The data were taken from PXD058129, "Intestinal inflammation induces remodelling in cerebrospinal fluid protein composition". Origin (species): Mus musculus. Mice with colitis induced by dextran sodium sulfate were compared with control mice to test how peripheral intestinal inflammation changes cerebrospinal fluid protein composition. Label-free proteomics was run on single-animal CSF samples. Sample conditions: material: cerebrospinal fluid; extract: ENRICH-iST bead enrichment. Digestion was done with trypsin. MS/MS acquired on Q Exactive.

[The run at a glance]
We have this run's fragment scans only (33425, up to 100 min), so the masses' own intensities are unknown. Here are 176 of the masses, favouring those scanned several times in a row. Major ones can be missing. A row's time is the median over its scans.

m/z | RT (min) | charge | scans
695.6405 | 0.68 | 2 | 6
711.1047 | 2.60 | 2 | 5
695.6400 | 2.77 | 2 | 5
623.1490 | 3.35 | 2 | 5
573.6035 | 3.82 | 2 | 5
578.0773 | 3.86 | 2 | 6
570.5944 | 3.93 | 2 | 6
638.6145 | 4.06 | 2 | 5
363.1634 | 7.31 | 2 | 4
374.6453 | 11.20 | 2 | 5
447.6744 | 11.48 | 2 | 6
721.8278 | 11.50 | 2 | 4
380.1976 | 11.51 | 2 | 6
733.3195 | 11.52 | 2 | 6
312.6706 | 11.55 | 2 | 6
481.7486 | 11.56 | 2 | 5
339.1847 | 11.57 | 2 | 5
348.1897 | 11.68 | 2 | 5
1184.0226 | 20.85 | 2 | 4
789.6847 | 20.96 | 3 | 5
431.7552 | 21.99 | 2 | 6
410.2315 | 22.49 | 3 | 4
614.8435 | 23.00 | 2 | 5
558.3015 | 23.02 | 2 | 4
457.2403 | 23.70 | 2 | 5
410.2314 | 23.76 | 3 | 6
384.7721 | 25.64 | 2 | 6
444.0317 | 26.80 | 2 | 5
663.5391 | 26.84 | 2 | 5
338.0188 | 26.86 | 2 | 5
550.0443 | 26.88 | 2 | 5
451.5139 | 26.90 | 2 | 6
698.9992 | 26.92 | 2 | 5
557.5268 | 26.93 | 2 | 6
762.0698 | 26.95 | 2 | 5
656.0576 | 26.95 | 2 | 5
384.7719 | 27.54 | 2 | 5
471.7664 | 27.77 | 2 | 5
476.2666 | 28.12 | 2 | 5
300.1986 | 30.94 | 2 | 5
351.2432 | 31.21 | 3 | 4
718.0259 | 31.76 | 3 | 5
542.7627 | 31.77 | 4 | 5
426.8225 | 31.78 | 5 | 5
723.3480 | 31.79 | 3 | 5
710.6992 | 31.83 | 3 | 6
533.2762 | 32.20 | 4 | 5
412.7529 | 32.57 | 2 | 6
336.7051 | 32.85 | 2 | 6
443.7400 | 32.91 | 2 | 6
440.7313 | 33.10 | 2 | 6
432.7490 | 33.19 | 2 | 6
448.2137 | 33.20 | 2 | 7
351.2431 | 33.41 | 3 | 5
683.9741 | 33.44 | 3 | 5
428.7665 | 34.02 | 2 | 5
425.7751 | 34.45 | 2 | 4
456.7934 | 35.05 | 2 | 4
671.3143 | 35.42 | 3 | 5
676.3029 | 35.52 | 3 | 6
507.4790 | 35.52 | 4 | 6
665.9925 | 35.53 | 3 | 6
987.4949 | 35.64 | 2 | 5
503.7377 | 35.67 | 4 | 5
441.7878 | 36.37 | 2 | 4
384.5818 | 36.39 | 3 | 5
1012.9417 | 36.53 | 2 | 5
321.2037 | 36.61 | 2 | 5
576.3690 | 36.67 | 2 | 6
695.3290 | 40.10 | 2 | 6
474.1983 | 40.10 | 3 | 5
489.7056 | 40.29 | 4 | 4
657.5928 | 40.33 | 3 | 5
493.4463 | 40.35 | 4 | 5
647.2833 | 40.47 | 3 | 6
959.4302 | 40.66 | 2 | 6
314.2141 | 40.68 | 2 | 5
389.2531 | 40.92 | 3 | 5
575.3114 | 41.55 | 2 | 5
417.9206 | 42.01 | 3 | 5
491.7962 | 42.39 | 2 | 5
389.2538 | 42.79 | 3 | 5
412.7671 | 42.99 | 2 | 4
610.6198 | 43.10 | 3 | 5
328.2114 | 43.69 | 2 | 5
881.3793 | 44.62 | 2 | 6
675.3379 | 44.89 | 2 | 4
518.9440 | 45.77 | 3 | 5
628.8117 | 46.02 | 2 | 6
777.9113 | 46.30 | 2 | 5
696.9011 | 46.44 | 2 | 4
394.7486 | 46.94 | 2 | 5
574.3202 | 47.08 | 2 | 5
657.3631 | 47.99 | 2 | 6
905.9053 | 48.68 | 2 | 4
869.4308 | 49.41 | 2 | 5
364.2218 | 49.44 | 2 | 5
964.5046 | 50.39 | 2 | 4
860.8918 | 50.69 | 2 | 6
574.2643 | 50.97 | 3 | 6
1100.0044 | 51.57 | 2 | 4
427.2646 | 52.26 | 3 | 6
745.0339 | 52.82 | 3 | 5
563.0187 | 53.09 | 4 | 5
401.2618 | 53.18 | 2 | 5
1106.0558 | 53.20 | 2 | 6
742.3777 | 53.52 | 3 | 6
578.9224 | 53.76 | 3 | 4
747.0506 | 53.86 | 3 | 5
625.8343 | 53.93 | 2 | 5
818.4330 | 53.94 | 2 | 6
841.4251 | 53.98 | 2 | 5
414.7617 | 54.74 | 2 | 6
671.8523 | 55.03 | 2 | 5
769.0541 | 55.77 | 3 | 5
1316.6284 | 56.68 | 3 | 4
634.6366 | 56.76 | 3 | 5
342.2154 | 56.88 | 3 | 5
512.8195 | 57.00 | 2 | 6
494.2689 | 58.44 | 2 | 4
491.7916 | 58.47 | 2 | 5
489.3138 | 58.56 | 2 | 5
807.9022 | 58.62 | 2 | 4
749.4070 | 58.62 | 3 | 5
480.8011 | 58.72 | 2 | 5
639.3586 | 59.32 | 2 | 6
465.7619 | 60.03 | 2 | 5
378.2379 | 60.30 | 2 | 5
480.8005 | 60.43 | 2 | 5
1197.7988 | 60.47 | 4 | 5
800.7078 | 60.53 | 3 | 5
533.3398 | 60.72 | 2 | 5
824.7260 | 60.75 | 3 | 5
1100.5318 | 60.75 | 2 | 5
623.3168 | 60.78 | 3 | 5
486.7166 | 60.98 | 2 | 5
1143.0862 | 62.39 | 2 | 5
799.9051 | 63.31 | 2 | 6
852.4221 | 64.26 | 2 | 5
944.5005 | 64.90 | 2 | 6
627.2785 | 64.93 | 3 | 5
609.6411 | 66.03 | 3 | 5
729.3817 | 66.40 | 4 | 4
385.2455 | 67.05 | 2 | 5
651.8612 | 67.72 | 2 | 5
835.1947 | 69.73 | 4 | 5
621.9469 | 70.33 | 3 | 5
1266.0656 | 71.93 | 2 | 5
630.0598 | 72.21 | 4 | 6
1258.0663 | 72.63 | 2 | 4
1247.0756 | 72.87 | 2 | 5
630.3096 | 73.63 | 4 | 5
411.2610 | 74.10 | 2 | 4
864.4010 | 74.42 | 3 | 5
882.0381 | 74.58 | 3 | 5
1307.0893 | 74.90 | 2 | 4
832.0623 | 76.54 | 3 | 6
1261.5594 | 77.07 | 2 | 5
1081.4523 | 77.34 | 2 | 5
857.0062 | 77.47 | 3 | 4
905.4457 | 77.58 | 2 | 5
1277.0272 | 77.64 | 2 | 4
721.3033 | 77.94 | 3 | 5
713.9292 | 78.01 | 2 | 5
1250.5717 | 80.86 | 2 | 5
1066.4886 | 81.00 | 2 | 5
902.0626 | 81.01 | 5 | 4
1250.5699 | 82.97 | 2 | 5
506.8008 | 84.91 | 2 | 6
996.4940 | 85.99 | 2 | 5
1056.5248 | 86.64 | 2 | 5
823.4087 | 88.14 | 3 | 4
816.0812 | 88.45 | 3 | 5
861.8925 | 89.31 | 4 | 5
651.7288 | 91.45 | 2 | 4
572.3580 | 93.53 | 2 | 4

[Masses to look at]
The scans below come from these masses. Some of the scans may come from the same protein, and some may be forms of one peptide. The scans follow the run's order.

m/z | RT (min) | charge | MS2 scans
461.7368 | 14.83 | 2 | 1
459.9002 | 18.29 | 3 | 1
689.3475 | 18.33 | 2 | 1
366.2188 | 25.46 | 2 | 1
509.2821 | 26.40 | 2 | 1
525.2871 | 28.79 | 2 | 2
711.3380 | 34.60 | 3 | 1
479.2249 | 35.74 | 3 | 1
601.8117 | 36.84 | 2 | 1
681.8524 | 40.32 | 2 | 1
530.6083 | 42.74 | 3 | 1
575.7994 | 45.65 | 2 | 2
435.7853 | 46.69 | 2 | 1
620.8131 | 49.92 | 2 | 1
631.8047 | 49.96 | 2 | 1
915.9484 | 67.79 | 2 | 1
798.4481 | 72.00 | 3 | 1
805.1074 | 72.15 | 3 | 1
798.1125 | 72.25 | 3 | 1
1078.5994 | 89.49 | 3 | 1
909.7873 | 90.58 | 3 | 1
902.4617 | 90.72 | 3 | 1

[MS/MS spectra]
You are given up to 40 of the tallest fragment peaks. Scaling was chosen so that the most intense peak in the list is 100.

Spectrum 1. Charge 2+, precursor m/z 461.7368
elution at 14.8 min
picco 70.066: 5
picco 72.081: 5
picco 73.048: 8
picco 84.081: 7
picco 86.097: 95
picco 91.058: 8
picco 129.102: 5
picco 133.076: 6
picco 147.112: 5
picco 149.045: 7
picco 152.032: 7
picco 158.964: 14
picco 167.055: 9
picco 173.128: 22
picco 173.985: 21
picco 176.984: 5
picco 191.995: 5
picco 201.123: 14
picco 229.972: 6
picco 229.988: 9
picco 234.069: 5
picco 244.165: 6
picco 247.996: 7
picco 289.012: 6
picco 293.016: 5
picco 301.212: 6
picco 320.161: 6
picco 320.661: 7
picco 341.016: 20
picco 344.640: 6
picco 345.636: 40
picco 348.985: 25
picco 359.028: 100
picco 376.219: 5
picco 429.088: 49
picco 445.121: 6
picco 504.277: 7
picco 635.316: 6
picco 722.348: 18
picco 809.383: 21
Fragment annotation: imm. K-NH3 (84.081) | imm. L/I (86.097) | y1-H2O (129.102) | y1 (147.112) | a2 (173.128) | b2 (201.123) | y4 (376.219) | y5 (504.277) | y6 (635.316) | y7 (722.348) | y8 (809.383)
Hits:
1) LSSMQAGTK | 99%
Source protein: Transcobalamin-2 (Tcn2, O88968)

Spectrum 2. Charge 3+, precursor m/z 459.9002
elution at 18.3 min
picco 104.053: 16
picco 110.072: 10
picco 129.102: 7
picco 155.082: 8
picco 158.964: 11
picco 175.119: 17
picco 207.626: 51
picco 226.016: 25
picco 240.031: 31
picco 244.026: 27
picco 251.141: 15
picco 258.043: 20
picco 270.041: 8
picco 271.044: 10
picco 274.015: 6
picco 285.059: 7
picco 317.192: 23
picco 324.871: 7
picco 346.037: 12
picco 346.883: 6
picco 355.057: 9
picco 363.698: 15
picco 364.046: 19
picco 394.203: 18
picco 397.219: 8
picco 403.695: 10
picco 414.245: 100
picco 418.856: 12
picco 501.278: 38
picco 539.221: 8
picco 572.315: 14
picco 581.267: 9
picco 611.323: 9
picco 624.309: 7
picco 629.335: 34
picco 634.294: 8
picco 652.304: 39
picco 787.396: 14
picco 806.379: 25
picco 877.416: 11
Fragment annotation: imm. H (110.072) | internal PG (155.082) | y1 (175.119) | y4 2+ (207.626) | y5 2+ (251.141) | y3 (317.192) | y8 2+ (363.698) | y4-NH3 (397.219) | b9 2+ (403.695) | y4 (414.245) | y5 (501.278) | y6 (572.315) | b6 (581.267) | y7-H2O (611.323) | a7 (624.309) | y7 (629.335) | b7-H2O (634.294) | b7 (652.304) | b9 (806.379) | b10 (877.416)
Hits:
1) LGTHGDAPGASPAAR | 99%
Source protein: Sortilin-related receptor (Sorl1, O88307)

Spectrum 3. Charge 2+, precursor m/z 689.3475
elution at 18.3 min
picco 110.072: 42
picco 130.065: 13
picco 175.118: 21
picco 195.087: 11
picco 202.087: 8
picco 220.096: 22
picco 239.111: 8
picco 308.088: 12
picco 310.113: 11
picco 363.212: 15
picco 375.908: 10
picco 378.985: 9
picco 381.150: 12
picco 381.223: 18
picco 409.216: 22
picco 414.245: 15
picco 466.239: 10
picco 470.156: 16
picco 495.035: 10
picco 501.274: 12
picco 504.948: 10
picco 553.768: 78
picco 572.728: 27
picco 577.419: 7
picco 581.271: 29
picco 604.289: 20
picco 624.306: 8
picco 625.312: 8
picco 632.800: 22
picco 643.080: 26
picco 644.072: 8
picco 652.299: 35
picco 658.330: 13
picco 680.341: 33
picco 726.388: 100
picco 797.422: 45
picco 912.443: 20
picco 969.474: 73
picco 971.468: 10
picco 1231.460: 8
Same neutral mass as scan 2, in a different charge state and at about the same time. Recurring here: scan 2's b6, b7, y1, y4 and y5.
Fragment annotation: imm. H (110.072) | y1 (175.118) | internal HG (195.087) | internal TH (239.111) | internal HGD (310.113) | internal HGDA (381.150) | a4 (381.223) | b4 (409.216) | y4 (414.245) | b5 (466.239) | y5 (501.274) | y12 2+ (553.768) | b6 (581.271) | y13 2+ (604.289) | a7 (624.306) | y14 2+ (632.800) | b7 (652.299) | prec-H2O 2+ (680.341) | y8 (726.388) | y9 (797.422) | y10 (912.443) | y11 (969.474)
Hits:
1) LGTHGDAPGASPAAR | 99%
Source protein: Sortilin-related receptor (Sorl1, O88307)

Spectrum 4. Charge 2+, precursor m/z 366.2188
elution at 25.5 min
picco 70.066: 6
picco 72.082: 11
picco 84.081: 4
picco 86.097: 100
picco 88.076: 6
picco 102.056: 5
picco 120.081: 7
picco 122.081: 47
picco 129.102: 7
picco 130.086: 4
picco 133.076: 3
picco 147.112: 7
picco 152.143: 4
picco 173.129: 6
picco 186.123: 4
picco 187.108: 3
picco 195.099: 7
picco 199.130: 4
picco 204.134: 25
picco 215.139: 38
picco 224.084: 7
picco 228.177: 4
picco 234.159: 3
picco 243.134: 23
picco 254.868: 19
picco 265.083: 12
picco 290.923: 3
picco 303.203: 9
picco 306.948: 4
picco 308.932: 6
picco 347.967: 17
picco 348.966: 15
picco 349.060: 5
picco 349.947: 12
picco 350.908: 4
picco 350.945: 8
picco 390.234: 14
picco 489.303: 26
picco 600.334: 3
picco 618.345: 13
Fragment annotation: imm. V (72.082) | imm. K-NH3 (84.081) | imm. L/I (86.097) | imm. E (102.056) | y1-H2O (129.102) | y1-NH3 (130.086) | y1 (147.112) | y2-H2O (186.123) | y2-NH3 (187.108) | y2 (204.134) | a2 (215.139) | b2 (243.134) | y3 (303.203) | y4 (390.234) | y5 (489.303) | y6-H2O (600.334) | y6 (618.345)
Hits:
1) LEVSVGK | 99%
Source protein: Sodium channel regulatory subunit beta-4 (Scn4b, Q7M729)

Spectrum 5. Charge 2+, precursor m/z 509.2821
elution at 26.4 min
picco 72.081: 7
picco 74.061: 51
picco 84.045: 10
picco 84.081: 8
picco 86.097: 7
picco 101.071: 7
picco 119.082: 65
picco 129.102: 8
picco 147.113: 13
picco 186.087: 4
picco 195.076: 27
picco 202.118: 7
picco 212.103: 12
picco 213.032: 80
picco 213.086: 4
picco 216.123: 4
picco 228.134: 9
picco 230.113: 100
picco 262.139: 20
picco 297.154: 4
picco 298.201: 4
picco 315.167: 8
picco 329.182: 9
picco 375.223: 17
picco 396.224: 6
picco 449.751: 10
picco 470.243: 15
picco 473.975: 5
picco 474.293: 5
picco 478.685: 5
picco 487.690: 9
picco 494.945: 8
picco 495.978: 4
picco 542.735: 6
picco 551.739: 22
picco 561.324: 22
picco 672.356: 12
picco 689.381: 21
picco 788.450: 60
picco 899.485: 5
Fragment annotation: imm. V (72.081) | a1 (74.061) | imm. Q-NH3 (84.045) | imm. K-NH3 (84.081) | imm. L/I (86.097) | imm. Q (101.071) | y1-H2O (129.102) | y1 (147.113) | a2 (202.118) | b2-H2O (212.103) | b2-NH3 (213.086) | internal QV (228.134) | b2 (230.113) | y2 (262.139) | internal VQS-H2O (297.154) | internal VQS (315.167) | b3 (329.182) | y3 (375.223) | y8-H2O 2+ (449.751) | y4 (474.293) | y5 (561.324) | y6-NH3 (672.356) | y6 (689.381) | y7 (788.450) | y8-NH3 (899.485)
Hits:
1) TQVQSVIDK | 99%
Source protein: Apolipoprotein A-I (Apoa1, Q00623)

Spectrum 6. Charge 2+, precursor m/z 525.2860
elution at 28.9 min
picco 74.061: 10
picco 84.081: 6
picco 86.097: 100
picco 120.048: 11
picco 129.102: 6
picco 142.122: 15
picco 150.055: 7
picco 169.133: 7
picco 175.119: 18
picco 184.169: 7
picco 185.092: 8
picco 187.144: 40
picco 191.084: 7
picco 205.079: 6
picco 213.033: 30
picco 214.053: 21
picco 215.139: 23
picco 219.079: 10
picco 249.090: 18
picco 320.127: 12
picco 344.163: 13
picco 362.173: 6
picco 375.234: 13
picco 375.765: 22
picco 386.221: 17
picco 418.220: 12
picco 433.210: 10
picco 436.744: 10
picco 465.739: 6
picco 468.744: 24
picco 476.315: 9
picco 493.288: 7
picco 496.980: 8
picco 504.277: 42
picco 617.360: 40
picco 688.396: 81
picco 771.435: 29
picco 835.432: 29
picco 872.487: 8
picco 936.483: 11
Fragment annotation: imm. T (74.061) | imm. L/I (86.097) | y1 (175.119) | a2 (187.144) | internal M[Oxidation]A-CO (191.084) | b2 (215.139) | internal M[Oxidation]A (219.079) | internal TM[Oxidation] (249.090) | internal TM[Oxidation]A (320.127) | b3-H2O (344.163) | b3 (362.173) | y3 (375.234) | y7-CH4SO 2+ (386.221) | y7 2+ (418.220) | b4 (433.210) | y8-CH4SO 2+ (436.744) | y8 2+ (468.744) | prec-CH4SO 2+ (493.288) | y4 (504.277) | y5 (617.360) | y6 (688.396) | y7-CH4SO (771.435) | y7 (835.432) | y8-CH4SO (872.487) | y8 (936.483)
Hits:
1) ITM[Oxidation]AIETVR | 99%
Source protein: Transcobalamin-2 (Tcn2, O88968)

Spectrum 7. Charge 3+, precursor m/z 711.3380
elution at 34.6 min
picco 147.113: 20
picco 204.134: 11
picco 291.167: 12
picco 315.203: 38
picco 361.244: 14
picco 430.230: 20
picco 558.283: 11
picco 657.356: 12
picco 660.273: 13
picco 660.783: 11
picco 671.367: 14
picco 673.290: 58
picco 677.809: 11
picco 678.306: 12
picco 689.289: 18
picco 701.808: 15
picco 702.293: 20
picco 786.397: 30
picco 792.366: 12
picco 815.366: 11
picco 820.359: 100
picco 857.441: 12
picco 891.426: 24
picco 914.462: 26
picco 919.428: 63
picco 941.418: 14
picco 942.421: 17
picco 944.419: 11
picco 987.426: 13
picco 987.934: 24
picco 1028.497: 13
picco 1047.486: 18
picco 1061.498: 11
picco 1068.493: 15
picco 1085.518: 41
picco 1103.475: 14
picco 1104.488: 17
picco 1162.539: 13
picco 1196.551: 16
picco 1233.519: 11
Fragment annotation: y1 (147.113) | y3 (315.203) | y4 (430.230) | y5 (558.283) | y6 (671.367) | b6 (673.290) | y7 (786.397) | a7 (792.366) | b7 (820.359) | y8 (857.441) | a8 (891.426) | y9 (914.462) | b8 (919.428) | y18-NH3 2+ (944.419) | y10 (1028.497) | b9 (1047.486) | y11-NH3 (1068.493) | y11 (1085.518) | y12-NH3 (1196.551)
Hits:
1) ARENSDFVQGNGADLQDPAK | 99%
Source protein: Fibulin-1 (Fbln1, Q08879)

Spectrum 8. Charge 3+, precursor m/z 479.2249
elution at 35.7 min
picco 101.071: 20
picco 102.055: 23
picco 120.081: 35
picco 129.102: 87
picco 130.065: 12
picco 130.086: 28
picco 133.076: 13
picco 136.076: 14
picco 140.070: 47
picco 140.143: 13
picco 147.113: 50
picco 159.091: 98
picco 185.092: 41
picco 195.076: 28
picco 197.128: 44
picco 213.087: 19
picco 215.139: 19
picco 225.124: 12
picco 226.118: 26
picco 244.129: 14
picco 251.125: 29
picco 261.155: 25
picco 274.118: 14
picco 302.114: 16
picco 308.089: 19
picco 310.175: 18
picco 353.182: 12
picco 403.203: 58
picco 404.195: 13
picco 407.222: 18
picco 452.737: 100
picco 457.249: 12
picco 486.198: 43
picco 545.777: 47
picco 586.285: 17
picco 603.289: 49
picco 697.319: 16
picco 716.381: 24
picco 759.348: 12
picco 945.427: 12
Fragment annotation: imm. Q (101.071) | a1 (102.055) | y1-H2O (129.102) | y1-NH3 (130.086) | y1 (147.113) | imm. W (159.091) | b2-H2O (213.087) | y2-NH3 (244.129) | y2 (261.155) | internal DW-CO (274.118) | internal DW (302.114) | y6 2+ (403.203) | y7 2+ (452.737) | y8 2+ (545.777) | y9 2+ (603.289)
Hits:
1) ETDWVRQEMNK | 99%
Source protein: Apolipoprotein A-I (Apoa1, Q00623)

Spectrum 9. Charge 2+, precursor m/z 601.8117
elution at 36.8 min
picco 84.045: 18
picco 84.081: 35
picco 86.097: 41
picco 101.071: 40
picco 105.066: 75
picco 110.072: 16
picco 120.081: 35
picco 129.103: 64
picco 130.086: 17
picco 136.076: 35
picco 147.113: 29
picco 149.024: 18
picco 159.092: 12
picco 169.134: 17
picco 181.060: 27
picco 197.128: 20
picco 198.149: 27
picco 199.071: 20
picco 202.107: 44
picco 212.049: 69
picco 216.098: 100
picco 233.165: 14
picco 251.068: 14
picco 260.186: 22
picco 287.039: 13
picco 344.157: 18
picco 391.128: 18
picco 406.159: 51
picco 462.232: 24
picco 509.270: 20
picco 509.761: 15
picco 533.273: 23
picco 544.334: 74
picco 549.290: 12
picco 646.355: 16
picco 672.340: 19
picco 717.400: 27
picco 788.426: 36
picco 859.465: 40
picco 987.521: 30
Fragment annotation: imm. E-H2O (84.045) | imm. K-NH3 (84.081) | imm. L/I (86.097) | imm. Q (101.071) | y1-H2O (129.103) | y1-NH3 (130.086) | y1 (147.113) | imm. W (159.092) | b2-NH3 (199.071) | b2 (216.098) | b3 (344.157) | y3 (462.232) | y4 (533.273) | y10-H2O 2+ (549.290) | y5 (646.355) | y6 (717.400) | y7 (788.426) | y8 (859.465) | y9 (987.521)
Hits:
1) SQQAAALAWEK | 99%
Source protein: Complement component C6 (C6, E9Q6D8)

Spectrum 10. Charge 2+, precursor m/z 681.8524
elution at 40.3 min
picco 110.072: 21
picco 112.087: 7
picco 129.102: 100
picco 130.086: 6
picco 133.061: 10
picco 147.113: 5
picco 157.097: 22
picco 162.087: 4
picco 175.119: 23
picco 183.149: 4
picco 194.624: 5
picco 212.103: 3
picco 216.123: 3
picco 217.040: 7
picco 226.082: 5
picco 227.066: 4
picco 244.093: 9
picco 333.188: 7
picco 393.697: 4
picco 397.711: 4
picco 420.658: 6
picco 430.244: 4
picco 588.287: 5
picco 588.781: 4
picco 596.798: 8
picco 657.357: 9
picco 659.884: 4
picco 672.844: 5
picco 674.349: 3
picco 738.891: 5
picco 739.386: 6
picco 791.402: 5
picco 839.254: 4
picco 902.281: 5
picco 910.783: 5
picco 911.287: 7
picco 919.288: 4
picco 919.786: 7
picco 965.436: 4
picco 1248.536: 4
Fragment annotation: imm. R-NH3 (112.087) | y1 (175.119) | y3 (333.188) | y11-NH3 2+ (588.287) | y11 2+ (596.798) | prec-H2O 2+ (672.844) | y9-NH3 (965.436)
Hits:
1) VAPLGAELQESAR and a sodium ion in place of a proton (+21.982 Da), position not fixed by the fragments | 35%
Source protein: Apolipoprotein A-I (Apoa1, Q00623), if the peptide is right

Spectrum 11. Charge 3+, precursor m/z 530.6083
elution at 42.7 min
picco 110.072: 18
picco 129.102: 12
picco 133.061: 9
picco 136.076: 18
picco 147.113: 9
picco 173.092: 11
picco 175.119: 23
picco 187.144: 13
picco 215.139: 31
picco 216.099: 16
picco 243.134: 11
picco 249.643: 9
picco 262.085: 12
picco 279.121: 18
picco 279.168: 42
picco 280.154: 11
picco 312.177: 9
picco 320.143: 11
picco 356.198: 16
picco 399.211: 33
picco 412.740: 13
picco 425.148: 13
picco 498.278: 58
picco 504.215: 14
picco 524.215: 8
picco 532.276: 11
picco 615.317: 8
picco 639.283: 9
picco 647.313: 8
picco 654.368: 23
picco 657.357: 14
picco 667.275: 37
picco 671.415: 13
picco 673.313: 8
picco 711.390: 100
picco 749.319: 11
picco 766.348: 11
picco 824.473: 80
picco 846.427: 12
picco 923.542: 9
Fragment annotation: imm. H (110.072) | imm. Y (136.076) | y1 (175.119) | a2 (215.139) | b2 (243.134) | y4 2+ (249.643) | internal M[Oxidation]N (262.085) | y2 (312.177) | y7 2+ (356.198) | y3 (399.211) | y8 2+ (412.740) | internal M[Oxidation]NY (425.148) | y4 (498.278) | b4 (504.215) | internal M[Oxidation]NYV (524.215) | a5 (639.283) | y6 (654.368) | b5 (667.275) | y7 (711.390) | b6-NH3 (749.319) | b6 (766.348) | y8 (824.473) | y9 (923.542)
Hits:
1) LEM[Oxidation]NYVLGGVVSHR | 99%
Source protein: Fibulin-1 (Fbln1, Q08879)

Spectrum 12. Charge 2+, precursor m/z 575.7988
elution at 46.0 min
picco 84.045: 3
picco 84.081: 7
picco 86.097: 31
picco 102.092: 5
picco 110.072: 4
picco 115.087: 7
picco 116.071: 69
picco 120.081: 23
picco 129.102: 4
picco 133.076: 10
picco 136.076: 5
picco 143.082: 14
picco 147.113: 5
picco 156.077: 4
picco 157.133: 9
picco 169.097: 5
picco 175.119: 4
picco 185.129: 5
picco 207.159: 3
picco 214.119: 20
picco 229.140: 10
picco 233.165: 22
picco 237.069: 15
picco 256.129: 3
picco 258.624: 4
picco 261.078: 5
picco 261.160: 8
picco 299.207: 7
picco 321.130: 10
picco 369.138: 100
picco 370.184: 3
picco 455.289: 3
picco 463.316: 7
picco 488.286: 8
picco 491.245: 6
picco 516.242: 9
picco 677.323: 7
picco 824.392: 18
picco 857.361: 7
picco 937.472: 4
Fragment annotation: imm. E-H2O (84.045) | imm. K-NH3 (84.081) | imm. L/I (86.097) | a2 (115.087) | imm. F (120.081) | y1-H2O (129.102) | b2 (143.082) | y1 (147.113) | b3 (214.119) | y4 (491.245) | y5 (677.323) | y6 (824.392) | y7 (937.472)
Hits:
1) AAAIFWTNEK | 99%
Source protein: RIKEN cDNA D430041D05 gene (D430041D05Rik, A0A2R8VKG2)

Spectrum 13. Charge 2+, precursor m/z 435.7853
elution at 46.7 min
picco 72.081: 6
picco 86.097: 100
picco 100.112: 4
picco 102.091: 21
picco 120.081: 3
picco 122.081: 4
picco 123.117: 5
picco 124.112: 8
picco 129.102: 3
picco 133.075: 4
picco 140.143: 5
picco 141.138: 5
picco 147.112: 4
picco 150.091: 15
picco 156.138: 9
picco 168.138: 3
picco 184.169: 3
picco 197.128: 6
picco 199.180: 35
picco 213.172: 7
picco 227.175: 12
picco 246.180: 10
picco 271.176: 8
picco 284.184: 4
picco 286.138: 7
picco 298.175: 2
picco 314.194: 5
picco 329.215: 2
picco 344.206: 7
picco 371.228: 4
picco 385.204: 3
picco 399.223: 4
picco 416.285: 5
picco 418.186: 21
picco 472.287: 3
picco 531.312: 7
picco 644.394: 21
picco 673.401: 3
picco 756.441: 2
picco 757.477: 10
Fragment annotation: imm. V (72.081) | imm. L/I (86.097) | y1-H2O (129.102) | y1 (147.112) | a2 (199.180) | b2 (227.175) | y2 (246.180) | internal IDG (286.138) | internal DGIV (385.204) | internal LIDG (399.223) | y4 (416.285) | y5 (531.312) | y6 (644.394) | y7 (757.477)
Hits:
1) ILIDGIVK | 99%
Source protein: Sodium channel regulatory subunit beta-4 (Scn4b, Q7M729)

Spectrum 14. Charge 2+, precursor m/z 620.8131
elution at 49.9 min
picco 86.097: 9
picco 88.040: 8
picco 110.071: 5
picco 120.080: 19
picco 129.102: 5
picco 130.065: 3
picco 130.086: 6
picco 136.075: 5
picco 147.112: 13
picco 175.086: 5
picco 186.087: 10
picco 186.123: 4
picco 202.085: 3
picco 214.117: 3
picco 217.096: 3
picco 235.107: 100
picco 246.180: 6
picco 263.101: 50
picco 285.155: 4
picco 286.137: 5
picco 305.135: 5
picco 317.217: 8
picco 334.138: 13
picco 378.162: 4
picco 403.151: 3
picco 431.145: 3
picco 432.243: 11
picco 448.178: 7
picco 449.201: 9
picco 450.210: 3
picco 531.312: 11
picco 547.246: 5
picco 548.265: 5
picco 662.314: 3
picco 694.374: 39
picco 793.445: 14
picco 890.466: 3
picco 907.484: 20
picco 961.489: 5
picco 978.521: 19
Fragment annotation: a1 (88.040) | imm. F (120.080) | y1-H2O (129.102) | y1-NH3 (130.086) | imm. Y (136.075) | y1 (147.112) | internal AN (186.087) | internal NV-CO (186.123) | internal NV (214.117) | a2 (235.107) | y2 (246.180) | b2 (263.101) | internal ANV (285.155) | internal VDA (286.137) | y3 (317.217) | b3 (334.138) | internal YVD (378.162) | y4 (432.243) | b4 (448.178) | internal YVDA (449.201) | y5 (531.312) | b5 (547.246) | y6 (694.374) | y7 (793.445) | y8-NH3 (890.466) | y8 (907.484) | y9-NH3 (961.489) | y9 (978.521)
Hits:
1) DFANVYVDAVK | 99%
Source protein: Apolipoprotein A-I (Apoa1, Q00623)

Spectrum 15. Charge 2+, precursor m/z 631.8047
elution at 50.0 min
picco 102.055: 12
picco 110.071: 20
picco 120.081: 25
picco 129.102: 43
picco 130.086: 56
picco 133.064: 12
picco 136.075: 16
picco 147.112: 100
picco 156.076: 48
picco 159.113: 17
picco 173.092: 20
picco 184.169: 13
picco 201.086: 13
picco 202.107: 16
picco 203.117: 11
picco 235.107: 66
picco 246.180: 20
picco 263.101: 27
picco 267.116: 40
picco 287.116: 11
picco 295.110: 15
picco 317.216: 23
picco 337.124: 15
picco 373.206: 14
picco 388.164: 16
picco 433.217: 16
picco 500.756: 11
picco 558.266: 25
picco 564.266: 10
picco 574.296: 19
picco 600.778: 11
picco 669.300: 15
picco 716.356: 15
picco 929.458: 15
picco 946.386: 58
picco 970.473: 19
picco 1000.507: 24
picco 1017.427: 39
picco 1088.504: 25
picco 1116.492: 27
Relative to scan 14, this peptide measures about 21.98 Da heavier. Recurring here: that scan's b2, y1, y2 and y3. Shifted by that mass: scan 14's y6 to 716.356, y8 to 929.458, y9 to 1000.507.
Fragment annotation: imm. F (120.081) | y1-H2O (129.102) | y1-NH3 (130.086) | imm. Y (136.075) | y1 (147.112) | a2 (235.107) | y2 (246.180) | b2 (263.101) | y3 (317.216) | y9 2+ (500.756) | y6 (716.356) | y8 (929.458) | b8 (946.386) | y9 (1000.507) | b9 (1017.427) | a10 (1088.504) | b10 (1116.492)
Hits:
1) DFANVYVDAVK + a sodium ion in place of a proton (+21.982 Da) (site open) | 90%
Source protein: Apolipoprotein A-I (Apoa1, Q00623)

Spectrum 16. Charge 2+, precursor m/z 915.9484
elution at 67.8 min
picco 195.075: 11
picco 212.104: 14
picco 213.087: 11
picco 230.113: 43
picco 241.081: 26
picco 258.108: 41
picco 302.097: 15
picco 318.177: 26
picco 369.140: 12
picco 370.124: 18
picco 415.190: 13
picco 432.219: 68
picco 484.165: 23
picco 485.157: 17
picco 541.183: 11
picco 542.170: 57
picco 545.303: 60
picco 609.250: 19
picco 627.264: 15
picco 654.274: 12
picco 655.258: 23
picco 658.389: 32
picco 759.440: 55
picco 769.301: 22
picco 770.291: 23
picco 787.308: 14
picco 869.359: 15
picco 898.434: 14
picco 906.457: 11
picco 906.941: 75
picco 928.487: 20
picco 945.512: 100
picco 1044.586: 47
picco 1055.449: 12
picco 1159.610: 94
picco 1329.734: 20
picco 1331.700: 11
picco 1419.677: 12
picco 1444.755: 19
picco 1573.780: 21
Fragment annotation: a2 (230.113) | b2-NH3 (241.081) | b2 (258.108) | internal EDG (302.097) | y3 (318.177) | b3-H2O (369.140) | b3-NH3 (370.124) | y4-NH3 (415.190) | y4 (432.219) | b4-H2O (484.165) | b4-NH3 (485.157) | b5-H2O (541.183) | b5-NH3 (542.170) | y5 (545.303) | b6-H2O (654.274) | b6-NH3 (655.258) | y6 (658.389) | y7 (759.440) | b7-H2O (769.301) | b7-NH3 (770.291) | b7 (787.308) | b8-NH3 (869.359) | prec-H2O 2+ (906.941) | y8-NH3 (928.487) | y8 (945.512) | y9 (1044.586) | y10 (1159.610) | y12 (1329.734) | y13 (1444.755) | y14 (1573.780)
Hits:
1) QEEDGIDVWTLLNGNK | 99%
Source protein: Selenoprotein P (Selenop, P70274)

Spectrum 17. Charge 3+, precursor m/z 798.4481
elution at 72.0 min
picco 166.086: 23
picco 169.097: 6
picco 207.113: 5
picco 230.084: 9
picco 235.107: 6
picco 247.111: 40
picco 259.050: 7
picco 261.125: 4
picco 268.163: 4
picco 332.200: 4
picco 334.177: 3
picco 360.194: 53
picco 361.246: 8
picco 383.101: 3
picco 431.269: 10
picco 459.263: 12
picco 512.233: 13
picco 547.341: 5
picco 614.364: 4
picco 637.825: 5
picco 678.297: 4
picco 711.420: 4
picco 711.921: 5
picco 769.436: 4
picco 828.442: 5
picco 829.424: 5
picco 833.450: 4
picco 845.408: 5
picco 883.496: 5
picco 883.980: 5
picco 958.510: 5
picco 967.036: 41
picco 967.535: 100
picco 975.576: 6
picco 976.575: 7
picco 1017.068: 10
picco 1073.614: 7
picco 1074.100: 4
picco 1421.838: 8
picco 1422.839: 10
Fragment annotation: internal PA (169.097) | b2 (247.111) | internal M[Oxidation]L (261.125) | internal VPA (268.163) | a3 (332.200) | b3 (360.194) | y3 (361.246) | a4 (431.269) | b4 (459.263) | internal PAVED (512.233) | y5 (547.341) | y13 2+ (711.420) | y13 2+ isotope (711.921) | y15 2+ (833.450) | y18 2+ (967.036) | y18 2+ isotope (967.535) | y9 (975.576) | y9 isotope (976.575) | y13 (1421.838) | y13 isotope (1422.839)
Hits:
1) VM[Oxidation]LVPAVEDPVHISEVISVTLK isolated at M+2 | 90%
Source protein: Transcobalamin-2 (Tcn2, O88968)

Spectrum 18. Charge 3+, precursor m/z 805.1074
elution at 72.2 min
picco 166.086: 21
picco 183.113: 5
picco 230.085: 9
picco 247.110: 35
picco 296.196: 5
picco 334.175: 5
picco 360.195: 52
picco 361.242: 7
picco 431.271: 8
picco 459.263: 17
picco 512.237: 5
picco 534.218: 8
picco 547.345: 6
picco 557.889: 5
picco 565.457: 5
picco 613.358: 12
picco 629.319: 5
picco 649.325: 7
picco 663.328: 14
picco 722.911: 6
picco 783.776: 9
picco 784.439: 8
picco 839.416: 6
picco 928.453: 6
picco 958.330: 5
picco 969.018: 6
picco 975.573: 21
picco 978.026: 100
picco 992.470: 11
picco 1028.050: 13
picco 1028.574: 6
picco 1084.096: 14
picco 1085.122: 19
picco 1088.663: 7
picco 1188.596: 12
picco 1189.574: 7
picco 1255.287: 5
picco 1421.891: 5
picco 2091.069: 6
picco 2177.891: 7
Fragment annotation: b2-CH4SO (183.113) | b2 (247.110) | b3-CH4SO (296.196) | b3 (360.195) | y3 (361.242) | a4 (431.271) | b4 (459.263) | internal PAVE[Cation:Na]D (534.218) | y5 (547.345) | y11 2+ (613.358) | b12 2+ (663.328) | prec-CH4SO 3+ (783.776) | y18-H2O 2+ (969.018) | y9 (975.573) | y18 2+ (978.026) | b9 (992.470) | y20 2+ (1084.096) | y10 (1088.663) | b11 (1188.596)
Hits:
1) VM[Oxidation]LVPAVEDPVHISEVISVTLK and a sodium ion in place of a proton (+21.982 Da), position not fixed by the fragments | 40%
Source protein: Transcobalamin-2 (Tcn2, O88968), if the peptide is right

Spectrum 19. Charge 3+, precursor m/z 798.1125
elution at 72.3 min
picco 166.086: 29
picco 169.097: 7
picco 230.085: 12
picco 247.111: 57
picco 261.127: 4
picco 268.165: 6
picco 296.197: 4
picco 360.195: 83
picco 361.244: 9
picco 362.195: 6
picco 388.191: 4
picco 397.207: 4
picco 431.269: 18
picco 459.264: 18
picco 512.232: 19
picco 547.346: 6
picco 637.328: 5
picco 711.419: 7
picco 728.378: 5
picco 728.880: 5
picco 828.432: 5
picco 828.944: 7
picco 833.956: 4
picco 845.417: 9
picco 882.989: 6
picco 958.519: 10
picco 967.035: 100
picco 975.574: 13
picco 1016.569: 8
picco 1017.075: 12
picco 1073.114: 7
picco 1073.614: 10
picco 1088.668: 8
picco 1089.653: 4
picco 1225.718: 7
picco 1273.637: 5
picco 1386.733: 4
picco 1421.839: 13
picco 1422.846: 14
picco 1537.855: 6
Fragment annotation: internal PA (169.097) | b2 (247.111) | internal M[Oxidation]L (261.127) | internal VPA (268.165) | b3-CH4SO (296.197) | b3 (360.195) | y3 (361.244) | internal PAVE (397.207) | a4 (431.269) | b4 (459.264) | internal PAVED (512.232) | y5 (547.346) | y13 2+ (711.419) | y16 2+ (882.989) | y18-NH3 2+ (958.519) | y18 2+ (967.035) | y9 (975.574) | y19 2+ (1016.569) | y19 2+ isotope (1017.075) | y20 2+ (1073.114) | y20 2+ isotope (1073.614) | y10 (1088.668) | y11 (1225.718) | y13 (1421.839) | y13 isotope (1422.846)
Hits:
1) VM[Oxidation]LVPAVEDPVHISEVISVTLK isolated at M+1 | 90%
Source protein: Transcobalamin-2 (Tcn2, O88968)

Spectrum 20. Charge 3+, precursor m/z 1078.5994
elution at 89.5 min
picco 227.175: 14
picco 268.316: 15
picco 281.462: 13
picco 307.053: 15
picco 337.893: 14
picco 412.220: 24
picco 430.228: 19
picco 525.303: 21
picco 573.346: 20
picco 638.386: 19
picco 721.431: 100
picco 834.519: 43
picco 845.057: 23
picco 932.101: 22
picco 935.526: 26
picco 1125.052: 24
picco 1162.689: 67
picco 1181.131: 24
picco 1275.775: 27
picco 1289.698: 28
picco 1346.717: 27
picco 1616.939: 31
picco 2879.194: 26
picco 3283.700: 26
Fragment annotation: internal LL (227.175) | b5-H2O (412.220) | b5 (430.228) | b6-H2O (525.303) | y11 2+ (638.386) | y6 (721.431) | y7 (834.519) | y10 (1162.689) | y11 (1275.775) | y14 (1616.939)
Hits:
1) AGTSLLLSLQDGAFQNPLMISQLLPILNHK isolated at M+1 | 55%
Source protein: Transcobalamin-2 (Tcn2, O88968), if the peptide is right

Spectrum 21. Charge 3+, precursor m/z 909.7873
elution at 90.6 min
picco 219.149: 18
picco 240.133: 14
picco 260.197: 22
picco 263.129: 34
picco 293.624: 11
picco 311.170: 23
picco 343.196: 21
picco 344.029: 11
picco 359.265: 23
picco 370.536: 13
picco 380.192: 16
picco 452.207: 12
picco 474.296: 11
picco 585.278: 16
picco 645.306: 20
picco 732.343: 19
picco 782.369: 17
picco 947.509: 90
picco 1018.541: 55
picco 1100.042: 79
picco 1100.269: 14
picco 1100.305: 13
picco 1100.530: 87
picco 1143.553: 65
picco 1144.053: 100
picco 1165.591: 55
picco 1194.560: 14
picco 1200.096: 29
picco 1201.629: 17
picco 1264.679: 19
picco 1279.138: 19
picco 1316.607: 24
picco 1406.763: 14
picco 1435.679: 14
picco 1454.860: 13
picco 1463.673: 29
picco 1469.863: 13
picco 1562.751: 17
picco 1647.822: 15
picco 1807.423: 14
Fragment annotation: b3-H2O (240.133) | y2 (260.197) | b4-H2O (311.170) | internal ASAL (343.196) | y3 (359.265) | y4 (474.296) | y9 (947.509) | y10 (1018.541) | y19 2+ (1100.042) | y20 2+ (1143.553) | y20 2+ isotope (1144.053) | y11 (1165.591) | y21 2+ (1200.096) | y12 (1264.679) | y23 2+ (1279.138) | b12 (1316.607) | a13 (1435.679) | b13 (1463.673) | b14 (1562.751)
Hits:
1) VASALSPYEQTFFVFAGSSLEDVLK with a sodium ion in place of a proton (+21.982 Da) (unlocalised) | 90%
Source protein: Transcobalamin-2 (Tcn2, O88968)

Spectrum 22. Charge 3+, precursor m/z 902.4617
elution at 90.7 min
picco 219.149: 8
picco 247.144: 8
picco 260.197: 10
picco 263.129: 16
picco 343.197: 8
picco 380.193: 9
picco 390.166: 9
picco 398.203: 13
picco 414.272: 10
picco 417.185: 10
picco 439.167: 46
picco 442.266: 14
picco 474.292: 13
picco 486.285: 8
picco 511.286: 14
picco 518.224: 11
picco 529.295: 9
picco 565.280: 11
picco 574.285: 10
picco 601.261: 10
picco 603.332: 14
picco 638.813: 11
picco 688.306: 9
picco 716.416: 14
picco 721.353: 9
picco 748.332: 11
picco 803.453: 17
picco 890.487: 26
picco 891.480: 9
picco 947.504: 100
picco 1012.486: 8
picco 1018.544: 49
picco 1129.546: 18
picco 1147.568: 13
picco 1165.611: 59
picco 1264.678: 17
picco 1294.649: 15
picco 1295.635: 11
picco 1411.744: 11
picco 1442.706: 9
Against scan 21, the neutral mass is about 21.98 Da lighter. Shared peaks include that scan's y2, y4, y9, y10, y11 and y12.
Fragment annotation: internal FV-CO (219.149) | internal FV (247.144) | y2 (260.197) | internal ASAL (343.197) | internal PYE (390.166) | a5 (414.272) | b5 (442.266) | y4 (474.292) | b6-H2O (511.286) | internal PYEQ (518.224) | b6 (529.295) | y5 (603.332) | y6 (716.416) | y7 (803.453) | y8 (890.487) | y9 (947.504) | y10 (1018.544) | b11-H2O (1129.546) | b11 (1147.568) | y11 (1165.611) | y12 (1264.678) | y13 (1411.744)
Hits:
1) VASALSPYEQTFFVFAGSSLEDVLK | 99%
Source protein: Transcobalamin-2 (Tcn2, O88968)

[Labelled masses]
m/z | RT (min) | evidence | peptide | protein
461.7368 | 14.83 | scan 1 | LSSMQAGTK | Tcn2
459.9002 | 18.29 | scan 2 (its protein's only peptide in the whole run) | LGTHGDAPGASPAAR | Sorl1 (rests on one peptide)
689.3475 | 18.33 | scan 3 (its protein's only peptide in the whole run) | LGTHGDAPGASPAAR | Sorl1 (rests on one peptide)
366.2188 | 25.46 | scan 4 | LEVSVGK | Scn4b
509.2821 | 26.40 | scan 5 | TQVQSVIDK | Apoa1
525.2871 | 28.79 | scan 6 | ITM[Oxidation]AIETVR | Tcn2
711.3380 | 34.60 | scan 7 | ARENSDFVQGNGADLQDPAK | Fbln1
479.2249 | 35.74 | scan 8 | ETDWVRQEMNK | Apoa1
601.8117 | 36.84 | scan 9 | SQQAAALAWEK | C6
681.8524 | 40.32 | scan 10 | VAPLGAELQESAR and a sodium ion in place of a proton (+21.982 Da), position not fixed by the fragments (only a guess) | Apoa1, if the peptide is right
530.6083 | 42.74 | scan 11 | LEM[Oxidation]NYVLGGVVSHR | Fbln1
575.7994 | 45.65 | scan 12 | AAAIFWTNEK | RIKEN cDNA D430041D05 gene (A0A2R8VKG2)
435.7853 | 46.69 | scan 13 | ILIDGIVK | Scn4b
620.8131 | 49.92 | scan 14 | DFANVYVDAVK | Apoa1
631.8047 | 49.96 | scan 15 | DFANVYVDAVK plus a sodium ion in place of a proton (+21.982 Da), site not determined | Apoa1
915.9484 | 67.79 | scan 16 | QEEDGIDVWTLLNGNK | Selenop
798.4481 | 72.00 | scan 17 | VM[Oxidation]LVPAVEDPVHISEVISVTLK isolated at M+2 | Tcn2
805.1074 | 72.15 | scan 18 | VM[Oxidation]LVPAVEDPVHISEVISVTLK with a sodium ion in place of a proton (+21.982 Da); the site is not settled (only a guess) | Tcn2, if the peptide is right
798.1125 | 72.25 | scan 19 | VM[Oxidation]LVPAVEDPVHISEVISVTLK isolated at M+1 | Tcn2
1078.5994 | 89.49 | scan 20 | AGTSLLLSLQDGAFQNPLMISQLLPILNHK isolated at M+1 (uncertain) | Tcn2, if the peptide is right
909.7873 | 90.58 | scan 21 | VASALSPYEQTFFVFAGSSLEDVLK + a sodium ion in place of a proton (+21.982 Da) (site open) | Tcn2
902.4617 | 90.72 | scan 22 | VASALSPYEQTFFVFAGSSLEDVLK | Tcn2

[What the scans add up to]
- Scans 1, 6, 17, 19, 21 and 22: 4 peptides of Transcobalamin-2 (Tcn2, O88968). These scans cover residues 60-68, 222-230 and 317-363 of its 430 residues. Scans 18 and 20 may belong here too.
- Scans 4 and 13: 2 peptides of Sodium channel regulatory subunit beta-4 (Scn4b, Q7M729). These scans cover residues 31-37 and 78-85 of its 228 residues.
- Scans 5, 8, 14 and 15: 3 peptides of Apolipoprotein A-I (Apoa1, Q00623). These scans cover residues 36-46, 101-111 and 248-256 of its 264 residues. Scan 10 may belong here too.
- Scans 7 and 11: 2 peptides of Fibulin-1 (Fbln1, Q08879). These scans cover residues 147-166 and 678-691 of its 705 residues.